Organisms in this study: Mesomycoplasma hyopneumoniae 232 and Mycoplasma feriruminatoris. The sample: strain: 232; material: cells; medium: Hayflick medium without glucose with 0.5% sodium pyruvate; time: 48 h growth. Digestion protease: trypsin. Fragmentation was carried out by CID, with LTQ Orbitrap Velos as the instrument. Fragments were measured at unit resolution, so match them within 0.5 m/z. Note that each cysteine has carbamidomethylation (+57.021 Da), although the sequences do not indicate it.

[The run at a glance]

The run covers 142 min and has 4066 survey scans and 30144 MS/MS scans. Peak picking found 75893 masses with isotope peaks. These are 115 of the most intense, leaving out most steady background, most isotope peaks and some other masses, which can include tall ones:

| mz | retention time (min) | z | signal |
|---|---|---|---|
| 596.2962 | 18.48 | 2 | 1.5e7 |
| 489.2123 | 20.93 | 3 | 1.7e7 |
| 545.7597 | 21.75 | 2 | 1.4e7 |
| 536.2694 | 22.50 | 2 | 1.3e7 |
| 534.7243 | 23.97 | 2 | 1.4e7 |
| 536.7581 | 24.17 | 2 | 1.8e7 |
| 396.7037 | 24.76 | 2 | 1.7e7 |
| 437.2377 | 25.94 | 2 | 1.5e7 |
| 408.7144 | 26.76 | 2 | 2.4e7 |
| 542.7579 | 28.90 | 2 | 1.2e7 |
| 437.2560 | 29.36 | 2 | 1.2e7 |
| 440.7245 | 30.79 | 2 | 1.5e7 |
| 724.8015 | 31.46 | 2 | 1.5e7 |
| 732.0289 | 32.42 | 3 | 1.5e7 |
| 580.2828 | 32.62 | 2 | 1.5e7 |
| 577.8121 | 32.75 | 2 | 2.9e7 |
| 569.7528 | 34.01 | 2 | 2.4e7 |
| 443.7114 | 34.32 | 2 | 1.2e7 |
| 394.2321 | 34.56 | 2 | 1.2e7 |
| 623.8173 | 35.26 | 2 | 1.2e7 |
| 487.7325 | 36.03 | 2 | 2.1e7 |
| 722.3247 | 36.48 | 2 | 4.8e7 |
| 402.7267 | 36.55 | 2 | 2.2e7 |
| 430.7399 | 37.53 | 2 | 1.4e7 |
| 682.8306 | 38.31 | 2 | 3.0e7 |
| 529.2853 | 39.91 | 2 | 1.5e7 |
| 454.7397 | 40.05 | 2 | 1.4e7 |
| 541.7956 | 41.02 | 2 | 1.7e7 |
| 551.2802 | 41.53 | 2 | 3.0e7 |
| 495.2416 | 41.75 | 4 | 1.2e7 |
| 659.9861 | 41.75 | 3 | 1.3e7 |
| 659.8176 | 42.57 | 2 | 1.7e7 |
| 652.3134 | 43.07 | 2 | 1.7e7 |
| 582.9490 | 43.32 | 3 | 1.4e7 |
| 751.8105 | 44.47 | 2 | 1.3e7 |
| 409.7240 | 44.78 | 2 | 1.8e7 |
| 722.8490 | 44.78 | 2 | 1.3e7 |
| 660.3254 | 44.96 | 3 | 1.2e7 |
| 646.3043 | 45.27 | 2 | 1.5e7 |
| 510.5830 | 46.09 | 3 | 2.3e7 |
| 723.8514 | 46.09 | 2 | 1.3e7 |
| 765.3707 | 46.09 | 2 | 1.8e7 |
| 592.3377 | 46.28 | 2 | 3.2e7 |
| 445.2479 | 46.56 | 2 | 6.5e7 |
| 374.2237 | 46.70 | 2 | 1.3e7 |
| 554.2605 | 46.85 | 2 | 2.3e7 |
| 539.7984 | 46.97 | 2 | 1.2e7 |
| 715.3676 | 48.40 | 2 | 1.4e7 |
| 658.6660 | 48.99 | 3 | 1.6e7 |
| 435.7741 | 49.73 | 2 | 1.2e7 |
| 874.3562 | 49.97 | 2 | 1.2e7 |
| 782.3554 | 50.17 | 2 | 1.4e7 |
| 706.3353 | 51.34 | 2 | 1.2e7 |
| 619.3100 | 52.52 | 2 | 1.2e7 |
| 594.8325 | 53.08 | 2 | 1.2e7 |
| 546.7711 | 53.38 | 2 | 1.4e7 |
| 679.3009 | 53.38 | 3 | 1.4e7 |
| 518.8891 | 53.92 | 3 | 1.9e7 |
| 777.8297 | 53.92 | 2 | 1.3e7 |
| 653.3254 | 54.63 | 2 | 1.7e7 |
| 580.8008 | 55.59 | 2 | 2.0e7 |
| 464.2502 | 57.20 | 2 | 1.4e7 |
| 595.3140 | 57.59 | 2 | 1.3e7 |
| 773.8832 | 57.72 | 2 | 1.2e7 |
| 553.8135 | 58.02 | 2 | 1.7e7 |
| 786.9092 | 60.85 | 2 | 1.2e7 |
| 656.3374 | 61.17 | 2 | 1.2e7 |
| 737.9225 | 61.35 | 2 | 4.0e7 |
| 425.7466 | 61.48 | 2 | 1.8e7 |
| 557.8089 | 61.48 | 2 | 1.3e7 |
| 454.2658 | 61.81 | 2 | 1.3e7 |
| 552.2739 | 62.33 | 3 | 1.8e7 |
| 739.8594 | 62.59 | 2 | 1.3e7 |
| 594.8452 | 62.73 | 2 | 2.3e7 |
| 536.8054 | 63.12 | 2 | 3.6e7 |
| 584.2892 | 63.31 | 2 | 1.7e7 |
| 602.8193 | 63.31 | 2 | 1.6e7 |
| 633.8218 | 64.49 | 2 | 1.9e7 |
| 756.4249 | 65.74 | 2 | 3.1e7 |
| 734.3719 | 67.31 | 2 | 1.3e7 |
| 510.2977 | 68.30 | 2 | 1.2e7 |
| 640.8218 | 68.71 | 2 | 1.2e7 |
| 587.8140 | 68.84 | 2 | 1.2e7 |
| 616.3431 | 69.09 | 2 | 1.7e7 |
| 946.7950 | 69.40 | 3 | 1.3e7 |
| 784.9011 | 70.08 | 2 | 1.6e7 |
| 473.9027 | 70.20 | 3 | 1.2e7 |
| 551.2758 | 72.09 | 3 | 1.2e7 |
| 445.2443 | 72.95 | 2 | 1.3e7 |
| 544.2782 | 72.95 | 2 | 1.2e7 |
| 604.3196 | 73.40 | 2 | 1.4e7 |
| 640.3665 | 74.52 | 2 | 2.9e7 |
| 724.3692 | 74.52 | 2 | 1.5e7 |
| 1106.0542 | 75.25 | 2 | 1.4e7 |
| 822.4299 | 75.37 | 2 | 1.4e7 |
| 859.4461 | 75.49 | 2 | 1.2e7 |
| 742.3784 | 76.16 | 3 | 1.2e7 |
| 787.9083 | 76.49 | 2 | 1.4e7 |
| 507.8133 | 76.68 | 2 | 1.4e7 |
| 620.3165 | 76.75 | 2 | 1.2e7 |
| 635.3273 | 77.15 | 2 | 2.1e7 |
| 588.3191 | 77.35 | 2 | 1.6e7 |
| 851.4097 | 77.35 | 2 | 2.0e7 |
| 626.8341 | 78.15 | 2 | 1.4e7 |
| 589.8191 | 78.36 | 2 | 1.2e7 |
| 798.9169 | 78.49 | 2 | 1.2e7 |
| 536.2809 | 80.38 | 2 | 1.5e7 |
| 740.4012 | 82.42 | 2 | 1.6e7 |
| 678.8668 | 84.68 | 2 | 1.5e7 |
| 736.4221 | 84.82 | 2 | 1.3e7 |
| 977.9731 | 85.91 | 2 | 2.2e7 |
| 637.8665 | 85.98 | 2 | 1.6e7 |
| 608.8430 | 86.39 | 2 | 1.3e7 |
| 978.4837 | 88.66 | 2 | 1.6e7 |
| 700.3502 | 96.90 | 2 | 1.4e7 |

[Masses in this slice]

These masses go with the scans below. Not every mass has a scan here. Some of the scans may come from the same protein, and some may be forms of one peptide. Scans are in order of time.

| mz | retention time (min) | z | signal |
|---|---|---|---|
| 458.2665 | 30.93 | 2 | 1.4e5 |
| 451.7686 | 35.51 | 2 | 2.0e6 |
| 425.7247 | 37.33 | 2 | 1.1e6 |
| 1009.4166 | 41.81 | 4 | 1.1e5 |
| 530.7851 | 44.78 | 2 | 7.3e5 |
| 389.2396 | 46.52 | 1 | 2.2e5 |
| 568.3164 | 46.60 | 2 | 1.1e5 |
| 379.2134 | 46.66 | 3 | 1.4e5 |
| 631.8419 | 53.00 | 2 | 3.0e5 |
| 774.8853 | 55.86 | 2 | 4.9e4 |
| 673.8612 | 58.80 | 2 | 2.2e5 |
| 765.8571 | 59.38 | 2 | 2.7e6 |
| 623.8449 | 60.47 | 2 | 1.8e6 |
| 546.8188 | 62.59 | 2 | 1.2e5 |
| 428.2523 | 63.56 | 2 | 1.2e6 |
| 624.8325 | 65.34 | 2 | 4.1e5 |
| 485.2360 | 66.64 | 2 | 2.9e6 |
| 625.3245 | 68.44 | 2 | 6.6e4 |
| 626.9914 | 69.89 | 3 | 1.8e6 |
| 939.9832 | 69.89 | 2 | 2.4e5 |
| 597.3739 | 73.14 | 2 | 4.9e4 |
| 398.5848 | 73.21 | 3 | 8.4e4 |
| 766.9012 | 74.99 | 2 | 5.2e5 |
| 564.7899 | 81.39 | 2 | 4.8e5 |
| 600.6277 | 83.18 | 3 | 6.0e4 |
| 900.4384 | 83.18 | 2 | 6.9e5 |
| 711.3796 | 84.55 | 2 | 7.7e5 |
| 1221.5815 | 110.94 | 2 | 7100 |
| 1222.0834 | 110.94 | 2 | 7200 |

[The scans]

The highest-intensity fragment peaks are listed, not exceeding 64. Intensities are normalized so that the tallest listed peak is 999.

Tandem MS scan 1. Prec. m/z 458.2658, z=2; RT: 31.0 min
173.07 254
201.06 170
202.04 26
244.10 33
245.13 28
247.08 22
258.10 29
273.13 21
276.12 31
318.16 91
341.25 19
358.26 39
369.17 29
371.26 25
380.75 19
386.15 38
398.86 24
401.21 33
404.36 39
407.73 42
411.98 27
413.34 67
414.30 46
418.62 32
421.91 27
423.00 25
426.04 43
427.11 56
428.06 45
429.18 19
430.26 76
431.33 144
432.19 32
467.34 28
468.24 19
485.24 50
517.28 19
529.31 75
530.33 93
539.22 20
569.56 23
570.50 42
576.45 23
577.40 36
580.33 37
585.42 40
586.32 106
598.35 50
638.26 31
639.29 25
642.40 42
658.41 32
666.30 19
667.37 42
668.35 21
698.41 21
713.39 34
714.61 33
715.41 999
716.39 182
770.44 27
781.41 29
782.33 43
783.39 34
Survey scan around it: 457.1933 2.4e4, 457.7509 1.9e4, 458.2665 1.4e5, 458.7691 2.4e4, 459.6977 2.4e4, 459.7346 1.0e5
Interpreted peaks:
y3	318.16
y4	431.33
y5	530.33
y6	658.41
y7	715.41
b2	201.06
b3	258.10
b4	386.15
b5	485.24
b6	598.35
y2-17	244.10
y7-17	698.41
b4-17	369.17
b5-18	467.34
b6-18	580.33
a2	173.07
y4 isotope	432.19
y7 isotope	716.39
Peptide candidates:
- TVGQVIGNK [very high, 99%]
Protein: DUF1410 domain-containing protein (mhp446, Q600K9, Mesomycoplasma hyopneumoniae)

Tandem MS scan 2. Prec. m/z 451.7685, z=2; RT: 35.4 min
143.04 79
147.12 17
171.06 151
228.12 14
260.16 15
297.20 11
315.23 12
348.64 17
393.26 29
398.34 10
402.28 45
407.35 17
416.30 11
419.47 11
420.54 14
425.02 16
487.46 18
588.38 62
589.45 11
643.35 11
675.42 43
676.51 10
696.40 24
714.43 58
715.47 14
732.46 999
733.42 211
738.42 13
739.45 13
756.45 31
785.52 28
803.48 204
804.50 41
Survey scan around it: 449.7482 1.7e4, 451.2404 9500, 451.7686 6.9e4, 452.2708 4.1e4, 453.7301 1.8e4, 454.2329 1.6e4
Interpreted peaks:
y1	147.12
y2	260.16
y5	588.38
y6	675.42
y7	732.46
y8	803.48
y8^2	402.28
b2	171.06
b4	315.23
b7	643.35
b8	756.45
y7-18	714.43
y8-18	785.52
y8-18^2	393.26
a2	143.04
y5 isotope	589.45
y6 isotope	676.51
y7 isotope	733.42
y8 isotope	804.50
Peptide candidates:
- VAGSTNLIK [very high, 99%]
Protein: DUF1410 domain-containing protein (mhp446, Q600K9, Mesomycoplasma hyopneumoniae)

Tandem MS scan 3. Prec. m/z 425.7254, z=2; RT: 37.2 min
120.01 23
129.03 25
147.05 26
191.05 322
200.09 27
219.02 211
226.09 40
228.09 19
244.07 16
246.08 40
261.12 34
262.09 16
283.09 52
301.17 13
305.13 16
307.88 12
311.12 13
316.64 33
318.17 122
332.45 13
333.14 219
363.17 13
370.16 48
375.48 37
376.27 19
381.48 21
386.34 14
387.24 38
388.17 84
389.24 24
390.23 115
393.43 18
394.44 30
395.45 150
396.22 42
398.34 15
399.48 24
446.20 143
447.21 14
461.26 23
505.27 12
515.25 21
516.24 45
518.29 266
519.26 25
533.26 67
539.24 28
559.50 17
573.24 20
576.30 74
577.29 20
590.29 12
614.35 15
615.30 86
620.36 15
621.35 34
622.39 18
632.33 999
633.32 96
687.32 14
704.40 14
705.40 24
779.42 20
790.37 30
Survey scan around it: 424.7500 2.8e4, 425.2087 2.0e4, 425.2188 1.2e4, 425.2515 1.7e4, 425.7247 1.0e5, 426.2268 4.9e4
Interpreted peaks:
y1	147.05
y2	261.12
y3	318.17
y5	518.29
y6	632.33
y6^2	316.64
y7	779.42
y7^2	390.23
b2	219.02
b3	333.14
b4	446.20
b5	533.26
y1-18	129.03
y4-18	387.24
y4-17	388.17
y6-17	615.30
b5-18	515.25
b5-17	516.24
b6-17	573.24
a2	191.05
immonium F	120.01
y4-17 isotope	389.24
b4 isotope	447.21
y5 isotope	519.26
y6 isotope	633.32
Peptide candidates:
- AFNISGNK [very high, 99%]
Protein: DUF1410 domain-containing protein (mhp446, Q600K9, Mesomycoplasma hyopneumoniae)

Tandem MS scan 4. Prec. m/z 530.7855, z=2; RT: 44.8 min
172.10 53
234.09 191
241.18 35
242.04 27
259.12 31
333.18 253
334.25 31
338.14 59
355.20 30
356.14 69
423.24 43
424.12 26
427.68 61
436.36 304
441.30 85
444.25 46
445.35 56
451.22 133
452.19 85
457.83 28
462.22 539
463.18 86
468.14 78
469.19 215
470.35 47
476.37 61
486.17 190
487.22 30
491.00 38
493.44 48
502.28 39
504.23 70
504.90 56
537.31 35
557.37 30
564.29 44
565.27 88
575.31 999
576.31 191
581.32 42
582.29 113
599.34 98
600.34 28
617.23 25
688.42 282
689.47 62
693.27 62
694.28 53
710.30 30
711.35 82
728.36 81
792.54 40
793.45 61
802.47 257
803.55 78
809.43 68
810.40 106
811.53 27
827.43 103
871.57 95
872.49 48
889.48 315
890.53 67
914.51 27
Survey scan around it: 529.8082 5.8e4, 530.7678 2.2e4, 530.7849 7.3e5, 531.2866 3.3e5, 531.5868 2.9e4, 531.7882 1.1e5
Interpreted peaks:
y2	234.09
y3	333.18
y4	462.22
y5	575.31
y6	688.42
y7	802.47
y8	889.48
y9^2	502.28
b2	172.10
b3	259.12
b5	486.17
b6	599.34
b7	728.36
b8	827.43
b9	914.51
y4-18	444.25
y5-18	557.37
y8-18^2	436.36
b3-18	241.18
b4-18	355.20
b4-17	356.14
b5-18	468.14
b5-17	469.19
b6-18	581.32
b6-17	582.29
b7-18	710.30
b7-17	711.35
b8-18	809.43
b8-17	810.40
y4 isotope	463.18
b5-17 isotope	470.35
b5 isotope	487.22
y5 isotope	576.31
b6 isotope	600.34
y6 isotope	689.47
y7 isotope	803.55
b8-17 isotope	811.53
y8 isotope	890.53
Peptide candidates:
- GNSNILEVSK [very high, 99%]
Protein: DUF1410 domain-containing protein (mhp446, Q600K9, Mesomycoplasma hyopneumoniae)

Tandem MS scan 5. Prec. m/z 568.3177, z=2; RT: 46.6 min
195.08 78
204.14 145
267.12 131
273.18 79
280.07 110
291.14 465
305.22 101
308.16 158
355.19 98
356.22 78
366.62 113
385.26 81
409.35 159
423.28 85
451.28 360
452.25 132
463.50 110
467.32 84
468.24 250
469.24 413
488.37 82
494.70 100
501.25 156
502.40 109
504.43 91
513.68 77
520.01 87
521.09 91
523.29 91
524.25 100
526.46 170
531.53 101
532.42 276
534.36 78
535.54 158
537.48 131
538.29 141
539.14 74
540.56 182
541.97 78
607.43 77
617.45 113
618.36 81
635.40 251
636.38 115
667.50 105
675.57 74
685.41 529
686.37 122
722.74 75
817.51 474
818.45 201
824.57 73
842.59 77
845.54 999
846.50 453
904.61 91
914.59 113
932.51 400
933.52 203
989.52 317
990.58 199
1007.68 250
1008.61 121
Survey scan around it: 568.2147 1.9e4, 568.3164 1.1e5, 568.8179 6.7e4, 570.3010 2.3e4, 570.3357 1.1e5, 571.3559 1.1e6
Interpreted peaks:
y2	204.14
y3	291.14
y5	501.25
y7	685.41
b3	451.28
b5	635.40
b7	845.54
b8	932.51
b9	989.52
y3-18	273.18
y8-17	824.57
b8-18	914.59
a2	267.12
a3	423.28
a5	607.43
b3 isotope	452.25
b5 isotope	636.38
y7 isotope	686.37
b7 isotope	846.50
b8 isotope	933.52
b9 isotope	990.58
Peptide candidates:
- FFRPSPISGK [very high, 99%]
Protein: DUF1410 domain-containing protein (mhp446, Q600K9, Mesomycoplasma hyopneumoniae)

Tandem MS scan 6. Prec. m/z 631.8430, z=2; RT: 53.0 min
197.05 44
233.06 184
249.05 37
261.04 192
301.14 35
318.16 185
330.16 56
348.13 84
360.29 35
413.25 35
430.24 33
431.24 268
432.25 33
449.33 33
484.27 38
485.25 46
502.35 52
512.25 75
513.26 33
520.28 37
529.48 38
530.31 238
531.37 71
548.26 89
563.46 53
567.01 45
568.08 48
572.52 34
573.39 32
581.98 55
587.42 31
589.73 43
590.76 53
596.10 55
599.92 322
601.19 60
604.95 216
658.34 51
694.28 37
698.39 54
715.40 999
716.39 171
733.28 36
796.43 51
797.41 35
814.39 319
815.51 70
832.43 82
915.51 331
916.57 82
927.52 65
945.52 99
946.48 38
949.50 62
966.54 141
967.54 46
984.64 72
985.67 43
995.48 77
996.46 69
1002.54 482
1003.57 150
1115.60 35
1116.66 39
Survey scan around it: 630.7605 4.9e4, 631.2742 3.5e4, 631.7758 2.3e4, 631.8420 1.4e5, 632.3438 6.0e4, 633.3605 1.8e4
Against scan 1, the neutral mass is about 347.15 Da heavier. Recurring here: scan 1's y3, y4, y5, y6 and y7. Moved by the same mass: scan 1's b2 to 548.26 (b5 here), b4 to 733.28 (b7 here), b5 to 832.43 (b8 here), b6 to 945.52 (b9 here).
Interpreted peaks:
y3	318.16
y4	431.24
y5	530.31
y6	658.34
y7	715.40
y8	814.39
y9	915.51
y10	1002.54
y11	1115.60
b3	348.13
b5	548.26
b7	733.28
b8	832.43
b9	945.52
b11	1116.66
y3-17	301.14
y4-18	413.25
y5-18	512.25
y7-17	698.39
y8-18	796.43
b3-18	330.16
b9-18	927.52
a2	233.06
a5	520.28
y2 or b2	261.04
y4 isotope	432.25
y5 isotope	531.37
y7 isotope	716.39
y9 isotope	916.57
b9 isotope	946.48
y10 isotope	1003.57
Peptide candidates:
- M[+15.9949]LSTVGQVIGNK [very high, 99%]
Protein: DUF1410 domain-containing protein (mhp446, Q600K9, Mesomycoplasma hyopneumoniae)

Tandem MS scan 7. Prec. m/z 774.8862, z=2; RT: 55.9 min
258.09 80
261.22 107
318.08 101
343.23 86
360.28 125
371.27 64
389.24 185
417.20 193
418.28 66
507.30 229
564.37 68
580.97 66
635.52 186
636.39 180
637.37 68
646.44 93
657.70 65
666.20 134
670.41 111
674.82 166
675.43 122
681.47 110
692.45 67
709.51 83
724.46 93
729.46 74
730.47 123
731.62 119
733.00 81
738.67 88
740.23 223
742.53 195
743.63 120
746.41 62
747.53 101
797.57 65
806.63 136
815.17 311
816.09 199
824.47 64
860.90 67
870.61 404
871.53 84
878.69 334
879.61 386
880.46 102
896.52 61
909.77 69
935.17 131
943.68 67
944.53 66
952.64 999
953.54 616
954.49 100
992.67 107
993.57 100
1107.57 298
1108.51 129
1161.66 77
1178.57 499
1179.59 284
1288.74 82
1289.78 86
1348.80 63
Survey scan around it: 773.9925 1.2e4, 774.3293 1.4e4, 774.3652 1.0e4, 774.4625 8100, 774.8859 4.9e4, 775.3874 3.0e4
Interpreted peaks:
y2	261.22
y3	360.28
y4	507.30
y5	636.39
y7	878.69
y8	992.67
y9	1107.57
y10	1178.57
y11^2	646.44
y12	1348.80
y12^2	674.82
b3	258.09
b4	371.27
b12	1288.74
y6-18	746.41
y10-18^2	580.97
b9-17	896.52
y3-17 or a4	343.23
y9 isotope	1108.51
y10 isotope	1179.59
Peptide candidates:
- SIGIADNNQEFVNK [very high, 99%]
Protein: DUF1410 domain-containing protein (mhp446, Q600K9, Mesomycoplasma hyopneumoniae)

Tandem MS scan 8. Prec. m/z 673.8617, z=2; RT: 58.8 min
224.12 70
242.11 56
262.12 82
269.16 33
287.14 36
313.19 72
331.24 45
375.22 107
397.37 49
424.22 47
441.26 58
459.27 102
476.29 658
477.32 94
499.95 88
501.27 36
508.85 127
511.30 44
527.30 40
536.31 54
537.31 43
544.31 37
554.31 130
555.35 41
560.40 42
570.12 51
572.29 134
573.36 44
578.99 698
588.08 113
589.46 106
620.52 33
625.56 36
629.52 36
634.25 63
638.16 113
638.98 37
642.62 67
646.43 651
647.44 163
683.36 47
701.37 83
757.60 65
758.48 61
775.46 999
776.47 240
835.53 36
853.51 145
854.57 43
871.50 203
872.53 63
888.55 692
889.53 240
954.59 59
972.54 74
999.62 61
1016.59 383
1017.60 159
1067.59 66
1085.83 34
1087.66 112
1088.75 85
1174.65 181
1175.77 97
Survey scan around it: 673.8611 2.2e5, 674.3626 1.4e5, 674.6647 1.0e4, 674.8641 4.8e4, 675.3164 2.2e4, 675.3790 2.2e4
Interpreted peaks:
y2	262.12
y3	375.22
y4	476.29
y5	589.46
y6	646.43
y7	775.46
y8	888.55
y9	1016.59
y9^2	508.85
y10	1087.66
y11	1174.65
y11^2	588.08
b4	331.24
b5	459.27
b6	572.29
b7	701.37
b9	871.50
b10	972.54
y9-17	999.62
y9-18^2	499.95
y11-18^2	578.99
b3-18	242.11
b4-18	313.19
b5-18	441.26
b6-18	554.31
b7-18	683.36
b9-18	853.51
b10-18	954.59
b11-18	1067.59
y4 isotope	477.32
b6 isotope	573.36
y6 isotope	647.44
y7 isotope	776.47
b9 isotope	872.53
y8 isotope	889.53
y9 isotope	1017.60
y10 isotope	1088.75
y11 isotope	1175.77
Peptide candidates:
- ATSAQIEGITIDK [very high, 99%]
Protein: DUF1410 domain-containing protein (mhp446, Q600K9, Mesomycoplasma hyopneumoniae)

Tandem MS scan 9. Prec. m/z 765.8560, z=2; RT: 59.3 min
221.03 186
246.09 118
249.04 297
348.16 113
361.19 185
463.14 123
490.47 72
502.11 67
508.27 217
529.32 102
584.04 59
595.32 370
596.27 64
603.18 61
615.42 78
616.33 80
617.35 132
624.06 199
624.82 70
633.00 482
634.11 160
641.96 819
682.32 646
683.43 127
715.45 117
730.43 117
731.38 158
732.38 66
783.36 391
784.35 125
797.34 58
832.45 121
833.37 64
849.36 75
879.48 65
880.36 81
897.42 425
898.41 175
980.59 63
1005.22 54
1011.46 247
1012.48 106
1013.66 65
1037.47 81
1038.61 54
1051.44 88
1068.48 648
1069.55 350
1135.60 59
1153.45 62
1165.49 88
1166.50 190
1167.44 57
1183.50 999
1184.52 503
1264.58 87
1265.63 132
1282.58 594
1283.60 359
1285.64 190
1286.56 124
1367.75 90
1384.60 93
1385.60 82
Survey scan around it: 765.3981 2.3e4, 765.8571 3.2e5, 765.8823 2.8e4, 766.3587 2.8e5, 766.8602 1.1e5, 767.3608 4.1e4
Interpreted peaks:
y2	246.09
y3	361.19
y4	508.27
y5	595.32
y6	682.32
y7	783.36
y8	897.42
y9	1011.46
y10	1068.48
y11	1183.50
y12	1282.58
y12^2	641.96
y13^2	715.45
b2	249.04
b3	348.16
b4	463.14
b8	849.36
b12	1285.64
b13	1384.60
y8-18	879.48
y8-17	880.36
y10-17	1051.44
y11-18	1165.49
y11-17	1166.50
y12-18	1264.58
y12-17	1265.63
y12-18^2	633.00
b5-18	502.11
b6-18	616.33
b6-17	617.35
b7-17	731.38
b11-17	1153.45
a2	221.03
y5 isotope	596.27
y6 isotope	683.43
b7-17 isotope	732.38
y7 isotope	784.35
y8 isotope	898.41
y9 isotope	1012.48
y10 isotope	1069.55
y11-17 isotope	1167.44
y11 isotope	1184.52
y12 isotope	1283.60
b12 isotope	1286.56
b13 isotope	1385.60
Peptide candidates:
- TFVDGNNTSSFDVK [very high, 99%]
Protein: DUF1410 domain-containing protein (mhp446, Q600K9, Mesomycoplasma hyopneumoniae)

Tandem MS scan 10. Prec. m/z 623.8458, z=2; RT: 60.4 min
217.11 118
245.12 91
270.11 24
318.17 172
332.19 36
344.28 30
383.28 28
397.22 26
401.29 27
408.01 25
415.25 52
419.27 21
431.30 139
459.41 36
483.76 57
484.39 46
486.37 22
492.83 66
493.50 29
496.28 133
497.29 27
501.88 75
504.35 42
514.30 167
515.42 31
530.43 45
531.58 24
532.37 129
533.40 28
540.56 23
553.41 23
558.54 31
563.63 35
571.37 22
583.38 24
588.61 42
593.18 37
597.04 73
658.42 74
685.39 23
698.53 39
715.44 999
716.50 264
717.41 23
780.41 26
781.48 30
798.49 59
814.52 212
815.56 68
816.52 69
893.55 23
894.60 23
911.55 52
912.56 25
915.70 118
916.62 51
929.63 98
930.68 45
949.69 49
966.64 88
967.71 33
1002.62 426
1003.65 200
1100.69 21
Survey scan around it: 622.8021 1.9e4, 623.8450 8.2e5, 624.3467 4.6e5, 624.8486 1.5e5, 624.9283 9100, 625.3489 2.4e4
Against scan 6, the neutral mass is about 15.99 Da lighter. Shared peaks include that scan's y3, y4, y5, y6, y7, y8, y9 and y10. Moved by the same mass: that scan's b3 to 332.19, b5 to 532.37, b7 to 717.41, b8 to 816.52, b9 to 929.63.
Interpreted peaks:
y3	318.17
y4	431.30
y5	530.43
y6	658.42
y7	715.44
y8	814.52
y9	915.70
y10	1002.62
b2	245.12
b3	332.19
b5	532.37
b7	717.41
b8	816.52
b9	929.63
b11	1100.69
b4-18	415.25
b5-18	514.30
b6-18	571.37
b8-18	798.49
b9-18	911.55
a2	217.11
a5	504.35
b5-18 isotope	515.42
b5 isotope	533.40
y7 isotope	716.50
y8 isotope	815.56
y9 isotope	916.62
b9 isotope	930.68
y10 isotope	1003.65
Peptide candidates:
- MLSTVGQVIGNK [very high, 99%]
Protein: DUF1410 domain-containing protein (mhp446, Q600K9, Mesomycoplasma hyopneumoniae)

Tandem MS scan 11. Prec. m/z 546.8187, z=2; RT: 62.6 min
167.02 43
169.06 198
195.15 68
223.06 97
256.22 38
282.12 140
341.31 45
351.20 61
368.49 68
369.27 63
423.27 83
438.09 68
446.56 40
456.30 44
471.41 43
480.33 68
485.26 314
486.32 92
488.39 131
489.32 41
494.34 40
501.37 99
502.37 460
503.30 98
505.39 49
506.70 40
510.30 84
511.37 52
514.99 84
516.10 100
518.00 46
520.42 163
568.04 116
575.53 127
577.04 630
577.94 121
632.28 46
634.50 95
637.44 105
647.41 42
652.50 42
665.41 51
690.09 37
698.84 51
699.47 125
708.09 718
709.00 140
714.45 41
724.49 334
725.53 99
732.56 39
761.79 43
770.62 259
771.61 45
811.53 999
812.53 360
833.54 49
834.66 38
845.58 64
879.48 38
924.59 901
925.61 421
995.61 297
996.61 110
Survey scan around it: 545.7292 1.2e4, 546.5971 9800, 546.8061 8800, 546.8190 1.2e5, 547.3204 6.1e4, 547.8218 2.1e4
Interpreted peaks:
y3	423.27
y5	637.44
y6	724.49
y7	811.53
y8	924.59
y9	995.61
b2	169.06
b3	282.12
b4	369.27
b5	456.30
b8	833.54
b4-18	351.20
b7-18	652.50
a4	341.31
y6 isotope	725.53
y7 isotope	812.53
y8 isotope	925.61
y9 isotope	996.61
Peptide candidates:
- PAISSITYIK [very high, 99%]
Protein: DUF1410 domain-containing protein (mhp446, Q600K9, Mesomycoplasma hyopneumoniae)

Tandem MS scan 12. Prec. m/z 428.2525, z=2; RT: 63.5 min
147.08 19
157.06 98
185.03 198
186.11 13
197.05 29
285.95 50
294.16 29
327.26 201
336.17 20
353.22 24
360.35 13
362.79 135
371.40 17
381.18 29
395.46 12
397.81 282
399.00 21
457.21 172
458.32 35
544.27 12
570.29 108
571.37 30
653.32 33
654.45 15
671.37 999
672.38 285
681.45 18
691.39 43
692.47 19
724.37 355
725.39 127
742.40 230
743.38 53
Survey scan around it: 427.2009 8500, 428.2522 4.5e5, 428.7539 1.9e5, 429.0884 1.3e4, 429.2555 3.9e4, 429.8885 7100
Interpreted peaks:
y1	147.08
y2	294.16
y3	457.21
y4	570.29
y5	671.37
y5^2	336.17
y6	742.40
b2	185.03
y5-18	653.32
y5-18^2	327.26
y6-18	724.37
y6-18^2	362.79
b4-18	381.18
b5-18	544.27
b6-18	691.39
a2	157.06
y3 isotope	458.32
y4 isotope	571.37
y5-18 isotope	654.45
y5 isotope	672.38
b6-18 isotope	692.47
y6 isotope	743.38
Peptide candidates:
- IATLYFK [very high, 99%]
Protein: DUF1410 domain-containing protein (mhp446, Q600K9, Mesomycoplasma hyopneumoniae)

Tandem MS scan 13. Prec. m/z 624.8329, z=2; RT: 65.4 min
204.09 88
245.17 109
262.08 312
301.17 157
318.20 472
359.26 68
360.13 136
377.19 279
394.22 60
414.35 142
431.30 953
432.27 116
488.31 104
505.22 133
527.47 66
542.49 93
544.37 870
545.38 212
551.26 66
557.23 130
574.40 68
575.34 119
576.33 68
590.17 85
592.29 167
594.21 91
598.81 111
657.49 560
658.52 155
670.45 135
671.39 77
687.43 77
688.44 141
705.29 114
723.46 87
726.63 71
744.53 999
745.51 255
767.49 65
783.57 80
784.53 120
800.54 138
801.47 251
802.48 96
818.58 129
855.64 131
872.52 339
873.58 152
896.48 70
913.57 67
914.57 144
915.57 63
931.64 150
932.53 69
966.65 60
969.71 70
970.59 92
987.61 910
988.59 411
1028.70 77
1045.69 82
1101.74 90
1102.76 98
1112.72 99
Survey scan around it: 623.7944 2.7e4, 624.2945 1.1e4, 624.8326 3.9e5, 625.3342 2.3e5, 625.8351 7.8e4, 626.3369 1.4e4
Interpreted peaks:
y2	204.09
y3	318.20
y4	431.30
y5	544.37
y6	657.49
y7	744.53
y8	872.52
y9	987.61
y10	1101.74
y10^2	551.26
b2	262.08
b3	377.19
b4	505.22
b5	592.29
b6	705.29
b7	818.58
b8	931.64
b9	1045.69
y3-17	301.17
y4-17	414.35
y5-17	527.47
y7-18	726.63
y9-18	969.71
y9-17	970.59
b2-17	245.17
b3-18	359.26
b3-17	360.13
b4-17	488.31
b5-18	574.40
b5-17	575.34
b6-18	687.43
b7-17	801.47
b8-18	913.57
b8-17	914.57
y4 isotope	432.27
y5 isotope	545.38
y6 isotope	658.52
y7 isotope	745.51
b7-17 isotope	802.48
y8 isotope	873.58
b8-17 isotope	915.57
b8 isotope	932.53
y9 isotope	988.59
Peptide candidates:
- FNDQSLLLNGK [very high, 99%]
Protein: DUF1410 domain-containing protein (mhp446, Q600K9, Mesomycoplasma hyopneumoniae)

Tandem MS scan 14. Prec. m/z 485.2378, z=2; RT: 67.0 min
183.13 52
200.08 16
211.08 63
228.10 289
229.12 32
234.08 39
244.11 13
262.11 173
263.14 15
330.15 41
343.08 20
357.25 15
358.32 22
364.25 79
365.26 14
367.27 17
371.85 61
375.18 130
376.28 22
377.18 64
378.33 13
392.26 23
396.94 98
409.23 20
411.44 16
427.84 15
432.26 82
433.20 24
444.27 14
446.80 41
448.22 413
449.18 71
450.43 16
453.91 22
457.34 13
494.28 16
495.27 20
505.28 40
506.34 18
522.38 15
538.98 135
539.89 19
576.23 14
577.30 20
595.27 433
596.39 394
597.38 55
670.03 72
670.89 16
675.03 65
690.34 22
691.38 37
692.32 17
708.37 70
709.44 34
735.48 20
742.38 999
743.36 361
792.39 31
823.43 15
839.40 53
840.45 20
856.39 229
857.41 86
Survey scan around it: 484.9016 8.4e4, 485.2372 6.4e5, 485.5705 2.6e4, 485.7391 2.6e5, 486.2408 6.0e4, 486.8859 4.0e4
Interpreted peaks:
y2	262.11
y3	377.18
y4	448.22
y5	595.27
y6	742.38
y6^2	371.85
y7	856.39
b2	228.10
b3	375.18
b6	708.37
y5-18	577.30
y7-17	839.40
b2-17	211.08
b3-17	358.32
b4-17	505.28
b6-18	690.34
b6-17	691.38
b3 isotope	376.28
y3 isotope	378.33
y4 isotope	449.18
b4-17 isotope	506.34
b6-17 isotope	692.32
b6 isotope	709.44
y6 isotope	743.36
y7-17 isotope	840.45
y7 isotope	857.41
Peptide candidates:
- INFFADDK [very high, 99%]
Protein: DUF1410 domain-containing protein (mhp446, Q600K9, Mesomycoplasma hyopneumoniae)

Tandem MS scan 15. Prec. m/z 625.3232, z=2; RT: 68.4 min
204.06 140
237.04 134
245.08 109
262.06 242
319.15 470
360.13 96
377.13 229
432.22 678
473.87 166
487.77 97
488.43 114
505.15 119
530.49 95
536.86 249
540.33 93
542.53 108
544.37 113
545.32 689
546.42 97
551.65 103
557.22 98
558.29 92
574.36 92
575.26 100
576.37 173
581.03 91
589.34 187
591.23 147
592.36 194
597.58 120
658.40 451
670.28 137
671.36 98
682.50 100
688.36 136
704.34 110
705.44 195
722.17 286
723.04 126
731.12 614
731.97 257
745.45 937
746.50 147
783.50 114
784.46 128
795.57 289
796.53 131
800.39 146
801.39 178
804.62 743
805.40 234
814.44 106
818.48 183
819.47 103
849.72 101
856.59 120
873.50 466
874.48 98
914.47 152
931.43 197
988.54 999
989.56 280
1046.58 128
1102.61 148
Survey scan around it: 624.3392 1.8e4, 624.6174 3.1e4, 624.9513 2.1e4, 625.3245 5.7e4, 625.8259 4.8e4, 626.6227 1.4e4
Relative to scan 13, this peptide measures about 0.98 Da heavier. The peaks in common include that scan's b2, b3, b4, b5, b6, b7, b8 and y2.
Interpreted peaks:
y2	204.06
y3	319.15
y4	432.22
y5	545.32
y6	658.40
y7	745.45
y8	873.50
y9	988.54
y10	1102.61
b2	262.06
b3	377.13
b4	505.15
b5	592.36
b6	705.44
b7	818.48
b8	931.43
b9	1046.58
b2-17	245.08
b3-17	360.13
b5-17	575.26
b6-17	688.36
b7-18	800.39
b7-17	801.39
b8-17	914.47
y5 isotope	546.42
y7 isotope	746.50
b7 isotope	819.47
y8 isotope	874.48
y9 isotope	989.56
Peptide candidates:
- FNDQSLLLN[+0.9840]GK [very high, 99%]
Protein: DUF1410 domain-containing protein (mhp446, Q600K9, Mesomycoplasma hyopneumoniae)

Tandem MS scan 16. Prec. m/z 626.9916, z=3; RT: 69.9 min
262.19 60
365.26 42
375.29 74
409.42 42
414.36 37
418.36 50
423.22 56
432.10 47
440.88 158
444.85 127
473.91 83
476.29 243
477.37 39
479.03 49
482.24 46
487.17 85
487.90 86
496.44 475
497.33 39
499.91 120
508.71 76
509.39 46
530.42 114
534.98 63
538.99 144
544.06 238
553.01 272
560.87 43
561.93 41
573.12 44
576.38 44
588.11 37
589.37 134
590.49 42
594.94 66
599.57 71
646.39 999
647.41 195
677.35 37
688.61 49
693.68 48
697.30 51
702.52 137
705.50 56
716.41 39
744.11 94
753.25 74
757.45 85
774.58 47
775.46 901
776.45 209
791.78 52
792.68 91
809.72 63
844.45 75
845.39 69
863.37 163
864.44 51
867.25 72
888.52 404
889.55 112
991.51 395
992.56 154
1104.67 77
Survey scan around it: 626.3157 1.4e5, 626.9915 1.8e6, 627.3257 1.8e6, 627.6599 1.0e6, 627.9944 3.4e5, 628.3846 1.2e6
Compared with scan 8, the neutral mass is about 532.24 Da heavier. Recurring here: that scan's y2, y3, y4, y5, y6, y7, y8 and y9^2. Shifted by that mass: that scan's b4 to 863.37 (b8 here), b5 to 991.51 (b9 here), b6 to 1104.67 (b10 here).
Interpreted peaks:
y2	262.19
y3	375.29
y4	476.29
y5	589.37
y6	646.39
y7	775.46
y8	888.52
y8^2	444.85
y9^2	508.71
b6	705.50
b8	863.37
b9	991.51
b9^2	496.44
b10	1104.67
b10^2	553.01
b13^2	702.52
y7-18	757.45
y9-18^2	499.91
b9-18^2	487.17
b14-18^2	744.11
a6	677.35
y4 isotope	477.37
y5 isotope	590.49
y6 isotope	647.41
y7 isotope	776.45
b8 isotope	864.44
y8 isotope	889.55
b9 isotope	992.56
Peptide candidates:
- FFTHATSAQIEGITIDK [very high, 99%]
Protein: DUF1410 domain-containing protein (mhp446, Q600K9, Mesomycoplasma hyopneumoniae)

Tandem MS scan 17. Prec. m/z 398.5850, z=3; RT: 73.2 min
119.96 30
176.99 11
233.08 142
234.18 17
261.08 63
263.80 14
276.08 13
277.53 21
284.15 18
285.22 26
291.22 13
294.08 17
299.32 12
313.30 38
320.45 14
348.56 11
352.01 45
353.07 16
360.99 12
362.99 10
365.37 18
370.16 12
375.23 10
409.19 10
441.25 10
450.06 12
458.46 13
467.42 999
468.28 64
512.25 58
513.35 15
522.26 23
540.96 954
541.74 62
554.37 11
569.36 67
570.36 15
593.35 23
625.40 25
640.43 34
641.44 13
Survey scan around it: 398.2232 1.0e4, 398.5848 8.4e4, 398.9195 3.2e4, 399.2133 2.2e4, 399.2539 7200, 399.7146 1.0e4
Interpreted peaks:
y5	569.36
y5^2	285.22
y6	640.43
y9^2	467.42
y10^2	540.96
b2	261.08
b5^2	277.53
b6	625.40
b6^2	313.30
a2	233.08
immonium F	119.96
y5 isotope	570.36
y6 isotope	641.44
Peptide candidates:
- IFGVHAPLVIK [very high, 99%]
Protein: DUF1410 domain-containing protein (mhp446, Q600K9, Mesomycoplasma hyopneumoniae)

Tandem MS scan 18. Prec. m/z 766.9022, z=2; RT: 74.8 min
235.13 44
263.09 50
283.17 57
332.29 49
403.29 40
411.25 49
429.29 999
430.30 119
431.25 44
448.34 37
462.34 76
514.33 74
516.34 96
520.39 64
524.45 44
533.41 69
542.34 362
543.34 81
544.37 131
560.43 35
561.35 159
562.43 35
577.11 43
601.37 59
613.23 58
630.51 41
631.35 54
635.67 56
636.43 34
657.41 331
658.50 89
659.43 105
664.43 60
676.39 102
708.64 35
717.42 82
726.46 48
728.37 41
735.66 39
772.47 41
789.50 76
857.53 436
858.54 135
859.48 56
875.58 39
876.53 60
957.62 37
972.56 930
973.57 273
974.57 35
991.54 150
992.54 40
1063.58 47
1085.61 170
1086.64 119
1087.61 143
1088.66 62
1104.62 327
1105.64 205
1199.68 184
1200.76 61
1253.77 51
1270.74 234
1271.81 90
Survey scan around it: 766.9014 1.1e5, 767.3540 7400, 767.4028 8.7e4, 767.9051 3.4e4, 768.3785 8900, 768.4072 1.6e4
Interpreted peaks:
y4	332.29
y5	429.29
y6	542.34
y7	657.41
y9	857.53
y10	972.56
y11	1085.61
y12	1199.68
y13	1270.74
y14^2	717.42
b2	263.09
b4	448.34
b5	561.35
b6	676.39
b7	789.50
b8	876.53
b9	991.54
b10	1104.62
y5-18	411.25
y6-18	524.45
y8-18	726.46
y13-17	1253.77
b5-17	544.37
b6-17	659.43
b7-17	772.47
b10-17	1087.61
a2	235.13
a5	533.41
b5 isotope	562.43
y7 isotope	658.50
y9 isotope	858.54
y10 isotope	973.57
b9 isotope	992.54
b10-17 isotope	1088.66
b10 isotope	1105.64
y12 isotope	1200.76
y13 isotope	1271.81
Peptide candidates:
- VYANLDLSDIPGGAK [very high, 99%]
Protein: DUF1410 domain-containing protein (mhp446, Q600K9, Mesomycoplasma hyopneumoniae)

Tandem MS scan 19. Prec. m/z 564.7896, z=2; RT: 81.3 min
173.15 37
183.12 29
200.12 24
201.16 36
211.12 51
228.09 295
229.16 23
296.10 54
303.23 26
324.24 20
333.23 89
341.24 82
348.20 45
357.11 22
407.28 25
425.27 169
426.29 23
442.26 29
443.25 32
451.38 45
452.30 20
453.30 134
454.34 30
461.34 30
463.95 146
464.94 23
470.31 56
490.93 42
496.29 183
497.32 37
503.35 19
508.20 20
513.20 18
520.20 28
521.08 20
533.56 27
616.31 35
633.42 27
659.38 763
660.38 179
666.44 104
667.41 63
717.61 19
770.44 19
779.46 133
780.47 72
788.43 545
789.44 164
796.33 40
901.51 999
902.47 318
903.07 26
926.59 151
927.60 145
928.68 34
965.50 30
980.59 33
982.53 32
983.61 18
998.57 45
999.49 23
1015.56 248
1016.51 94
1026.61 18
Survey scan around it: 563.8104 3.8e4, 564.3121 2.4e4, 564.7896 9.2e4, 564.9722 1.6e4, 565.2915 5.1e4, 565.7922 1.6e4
Interpreted peaks:
y2	333.23
y3	496.29
y4	659.38
y5	788.43
y6	901.51
y6^2	451.38
y7	1015.56
b2	228.09
b3	341.24
b4	470.31
b5	633.42
b6	796.33
b7	982.53
y5-18	770.44
y7-17	998.57
b2-17	211.12
b3-17	324.24
b4-17	453.30
b5-17	616.31
b6-17	779.46
b7-17	965.50
a2	200.12
b4-17 isotope	454.34
y3 isotope	497.32
y4 isotope	660.38
b6-17 isotope	780.47
y5 isotope	789.44
y6 isotope	902.47
b7 isotope	983.61
y7-17 isotope	999.49
y7 isotope	1016.51
Peptide candidates:
- INLEYYWK [very high, 99%]
Protein: DUF1410 domain-containing protein (mhp446, Q600K9, Mesomycoplasma hyopneumoniae)

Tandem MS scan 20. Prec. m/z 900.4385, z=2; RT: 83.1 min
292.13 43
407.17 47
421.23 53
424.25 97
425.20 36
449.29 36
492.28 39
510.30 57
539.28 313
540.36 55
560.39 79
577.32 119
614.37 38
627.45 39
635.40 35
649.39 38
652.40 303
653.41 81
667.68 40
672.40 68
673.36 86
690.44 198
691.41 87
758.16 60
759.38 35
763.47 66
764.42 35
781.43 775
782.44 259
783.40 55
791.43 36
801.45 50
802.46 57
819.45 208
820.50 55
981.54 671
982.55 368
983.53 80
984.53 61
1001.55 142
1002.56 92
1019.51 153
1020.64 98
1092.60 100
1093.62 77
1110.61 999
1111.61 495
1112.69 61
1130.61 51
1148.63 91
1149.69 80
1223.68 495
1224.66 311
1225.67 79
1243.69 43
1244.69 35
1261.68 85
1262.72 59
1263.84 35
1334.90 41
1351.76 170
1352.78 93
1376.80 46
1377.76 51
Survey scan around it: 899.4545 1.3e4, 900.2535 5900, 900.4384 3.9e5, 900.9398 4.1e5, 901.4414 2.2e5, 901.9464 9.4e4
Interpreted peaks:
y3	424.25
y4	539.28
y5	652.40
y6	781.43
y8	981.54
y9	1110.61
y10	1223.68
y11	1351.76
y12^2	758.16
b4	449.29
b5	577.32
b6	690.44
b7	819.45
b9	1019.51
b10	1148.63
b11	1261.68
b12	1376.80
y2-18	292.13
y3-17	407.17
y5-17	635.40
y6-18	763.47
y9-18	1092.60
b5-17	560.39
b6-18	672.40
b6-17	673.36
b7-18	801.45
b7-17	802.46
b9-18	1001.55
b10-18	1130.61
b11-18	1243.69
a4	421.23
a7	791.43
y3 isotope	425.20
y4 isotope	540.36
y5 isotope	653.41
b6 isotope	691.41
y6 isotope	782.44
b7 isotope	820.50
y8 isotope	982.55
b9 isotope	1020.64
y9 isotope	1111.61
b10 isotope	1149.69
y10 isotope	1224.66
b11 isotope	1262.72
y11 isotope	1352.78
Peptide candidates:
- GLDYQIESIEIDNYK [very high, 99%]
Protein: DUF1410 domain-containing protein (mhp446, Q600K9, Mesomycoplasma hyopneumoniae)

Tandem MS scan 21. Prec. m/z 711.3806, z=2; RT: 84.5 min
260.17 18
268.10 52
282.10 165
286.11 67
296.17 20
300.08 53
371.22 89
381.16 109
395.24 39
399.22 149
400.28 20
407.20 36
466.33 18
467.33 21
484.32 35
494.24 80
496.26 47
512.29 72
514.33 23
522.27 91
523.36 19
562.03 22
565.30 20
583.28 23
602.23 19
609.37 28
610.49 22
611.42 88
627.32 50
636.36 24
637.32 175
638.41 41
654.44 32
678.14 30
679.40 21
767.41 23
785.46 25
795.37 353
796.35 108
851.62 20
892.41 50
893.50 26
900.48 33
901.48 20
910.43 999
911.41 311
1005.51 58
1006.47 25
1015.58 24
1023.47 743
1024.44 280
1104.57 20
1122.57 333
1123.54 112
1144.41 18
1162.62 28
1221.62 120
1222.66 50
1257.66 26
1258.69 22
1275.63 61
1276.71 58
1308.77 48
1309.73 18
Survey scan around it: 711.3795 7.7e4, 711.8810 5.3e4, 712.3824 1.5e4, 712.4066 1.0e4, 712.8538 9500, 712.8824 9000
Interpreted peaks:
y2	260.17
y3	407.20
y4	522.27
y5	637.32
y7	795.37
y8	910.43
y9	1023.47
y10	1122.57
y11	1221.62
y11^2	611.42
y12	1308.77
b3	300.08
b4	399.22
b5	512.29
b6	627.32
b8	785.46
b9	900.48
b10	1015.58
b11	1162.62
b12	1275.63
y8-18	892.41
y9-18	1005.51
y10-18	1104.57
b3-18	282.10
b4-18	381.16
b5-18	494.24
b6-18	609.37
b8-18	767.41
b12-18	1257.66
a4	371.22
a5	484.32
b4 isotope	400.28
y4 isotope	523.36
y5 isotope	638.41
y7 isotope	796.35
y8-18 isotope	893.50
b9 isotope	901.48
y8 isotope	911.41
y9 isotope	1024.44
y10 isotope	1123.54
y11 isotope	1222.66
b12-18 isotope	1258.69
b12 isotope	1276.71
y12 isotope	1309.73
Peptide candidates:
- ISVVLDSADDFIK [very high, 99%]
Protein: DUF1410 domain-containing protein (mhp446, Q600K9, Mesomycoplasma hyopneumoniae)

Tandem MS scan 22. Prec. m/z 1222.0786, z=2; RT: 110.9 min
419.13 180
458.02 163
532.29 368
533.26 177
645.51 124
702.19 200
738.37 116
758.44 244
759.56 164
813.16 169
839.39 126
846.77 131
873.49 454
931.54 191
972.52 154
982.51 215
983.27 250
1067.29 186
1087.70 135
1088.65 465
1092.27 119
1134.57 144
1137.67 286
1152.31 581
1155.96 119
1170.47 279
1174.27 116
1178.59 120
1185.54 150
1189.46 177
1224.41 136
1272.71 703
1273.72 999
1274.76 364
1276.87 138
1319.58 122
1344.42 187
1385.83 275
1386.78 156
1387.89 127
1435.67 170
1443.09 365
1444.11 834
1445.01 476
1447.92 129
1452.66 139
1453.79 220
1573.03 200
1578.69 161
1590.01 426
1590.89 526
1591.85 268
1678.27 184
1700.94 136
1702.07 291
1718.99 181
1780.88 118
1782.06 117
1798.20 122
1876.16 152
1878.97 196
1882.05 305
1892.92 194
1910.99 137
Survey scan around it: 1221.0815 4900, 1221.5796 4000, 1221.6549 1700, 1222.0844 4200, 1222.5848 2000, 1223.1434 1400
Interpreted peaks:
y5	532.29
y6	645.51
y7	758.44
y8	873.49
y9	972.52
y10	1087.70
y12	1272.71
y13	1385.83
y15	1590.01
y16	1718.99
y17	1882.05
b10	1170.47
b17	1910.99
y16-18	1700.94
b8-18	982.51
b8-17	983.27
b11-17	1224.41
b13-18	1452.66
b17-18	1892.92
a4 or y4	419.13
y13 isotope	1386.78
y15 isotope	1590.89
Peptide candidates:
- DESDNYQ[+0.9840]FGLANDVDLIIQGSK at M+1 [low, 60%]
- DESDN[+0.9840]YQFGLANDVDLIIQGSK at M+1 [very low, 30%]
Protein: DUF1410 domain-containing protein (mhp446, Q600K9, Mesomycoplasma hyopneumoniae)

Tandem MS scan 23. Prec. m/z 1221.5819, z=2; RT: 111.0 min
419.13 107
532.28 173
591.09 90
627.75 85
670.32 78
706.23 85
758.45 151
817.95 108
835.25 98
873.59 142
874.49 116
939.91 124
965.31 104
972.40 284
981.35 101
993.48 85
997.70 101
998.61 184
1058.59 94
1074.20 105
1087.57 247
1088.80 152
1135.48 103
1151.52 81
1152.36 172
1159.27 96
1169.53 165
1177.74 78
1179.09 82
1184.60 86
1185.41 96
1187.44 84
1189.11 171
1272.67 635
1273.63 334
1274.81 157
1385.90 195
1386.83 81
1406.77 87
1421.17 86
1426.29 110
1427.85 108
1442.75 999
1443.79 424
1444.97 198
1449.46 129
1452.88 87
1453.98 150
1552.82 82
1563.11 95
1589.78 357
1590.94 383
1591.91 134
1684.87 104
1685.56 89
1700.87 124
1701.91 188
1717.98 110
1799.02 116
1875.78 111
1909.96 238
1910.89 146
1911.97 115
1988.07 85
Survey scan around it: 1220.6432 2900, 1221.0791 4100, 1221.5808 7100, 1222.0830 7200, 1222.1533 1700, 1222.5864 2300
Interpreted peaks:
y5	532.28
y7	758.45
y8	873.59
y9	972.40
y10	1087.57
y12	1272.67
y14	1442.75
y15	1589.78
y16	1717.98
b10	1169.53
b17	1909.96
y11-17	1184.60
y16-17	1700.87
b6-18	706.23
b7-17	835.25
b8-18	981.35
b10-18	1151.52
b10-17	1152.36
y4 or a4	419.13
y12 isotope	1273.63
y14 isotope	1443.79
y15 isotope	1590.94
b17 isotope	1910.89
Peptide candidates:
- DESDNYQFGLANDVDLIIQGSK at M+1 [high, 95%]
Protein: DUF1410 domain-containing protein (mhp446, Q600K9, Mesomycoplasma hyopneumoniae)

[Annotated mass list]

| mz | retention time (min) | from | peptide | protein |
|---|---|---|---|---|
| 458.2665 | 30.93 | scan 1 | TVGQVIGNK | mhp446 |
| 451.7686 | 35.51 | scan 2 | VAGSTNLIK | mhp446 |
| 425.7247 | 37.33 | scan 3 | AFNISGNK | mhp446 |
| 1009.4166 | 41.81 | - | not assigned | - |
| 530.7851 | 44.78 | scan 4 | GNSNILEVSK | mhp446 |
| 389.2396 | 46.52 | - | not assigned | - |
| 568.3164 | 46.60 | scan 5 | FFRPSPISGK | mhp446 |
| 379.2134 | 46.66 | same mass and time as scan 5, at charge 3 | FFRPSPISGK | mhp446 |
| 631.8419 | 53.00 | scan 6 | M[+15.9949]LSTVGQVIGNK | mhp446 |
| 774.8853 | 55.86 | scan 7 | SIGIADNNQEFVNK | mhp446 |
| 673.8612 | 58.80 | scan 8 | ATSAQIEGITIDK | mhp446 |
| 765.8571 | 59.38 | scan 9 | TFVDGNNTSSFDVK | mhp446 |
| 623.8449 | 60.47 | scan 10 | MLSTVGQVIGNK | mhp446 |
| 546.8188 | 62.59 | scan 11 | PAISSITYIK | mhp446 |
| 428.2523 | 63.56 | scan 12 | IATLYFK | mhp446 |
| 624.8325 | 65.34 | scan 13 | FNDQSLLLNGK | mhp446 |
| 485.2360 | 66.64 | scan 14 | INFFADDK | mhp446 |
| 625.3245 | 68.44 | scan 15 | FNDQSLLLN[+0.9840]GK | mhp446 |
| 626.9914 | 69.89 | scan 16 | FFTHATSAQIEGITIDK | mhp446 |
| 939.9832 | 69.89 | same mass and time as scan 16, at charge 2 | FFTHATSAQIEGITIDK | mhp446 |
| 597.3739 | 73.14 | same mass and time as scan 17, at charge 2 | IFGVHAPLVIK | mhp446 |
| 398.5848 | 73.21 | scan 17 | IFGVHAPLVIK | mhp446 |
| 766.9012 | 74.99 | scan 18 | VYANLDLSDIPGGAK | mhp446 |
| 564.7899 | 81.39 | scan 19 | INLEYYWK | mhp446 |
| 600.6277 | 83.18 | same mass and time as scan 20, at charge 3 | GLDYQIESIEIDNYK | mhp446 |
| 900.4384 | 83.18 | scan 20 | GLDYQIESIEIDNYK | mhp446 |
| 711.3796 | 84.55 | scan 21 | ISVVLDSADDFIK | mhp446 |
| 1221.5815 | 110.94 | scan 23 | DESDNYQFGLANDVDLIIQGSK at M+1 | mhp446 |
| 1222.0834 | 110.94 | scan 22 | DESDNYQ[+0.9840]FGLANDVDLIIQGSK at M+1 (uncertain) | mhp446 |

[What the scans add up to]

- Scans 1, 2, 3, 4, 5, 6, 7, 8, 9, 10, 11, 12, 13, 14, 15, 16, 17, 18, 19, 20, 21, 22 and 23: 20 peptides of DUF1410 domain-containing protein (mhp446, Q600K9, Mesomycoplasma hyopneumoniae). These scans cover residues 250-259, 294-338, 372-396, 400-407, 411-422, 475-491, 499-511, 514-529, 534-541, 561-574, 594-603, 662-676, 680-689 and 697-707 of its 3834 residues.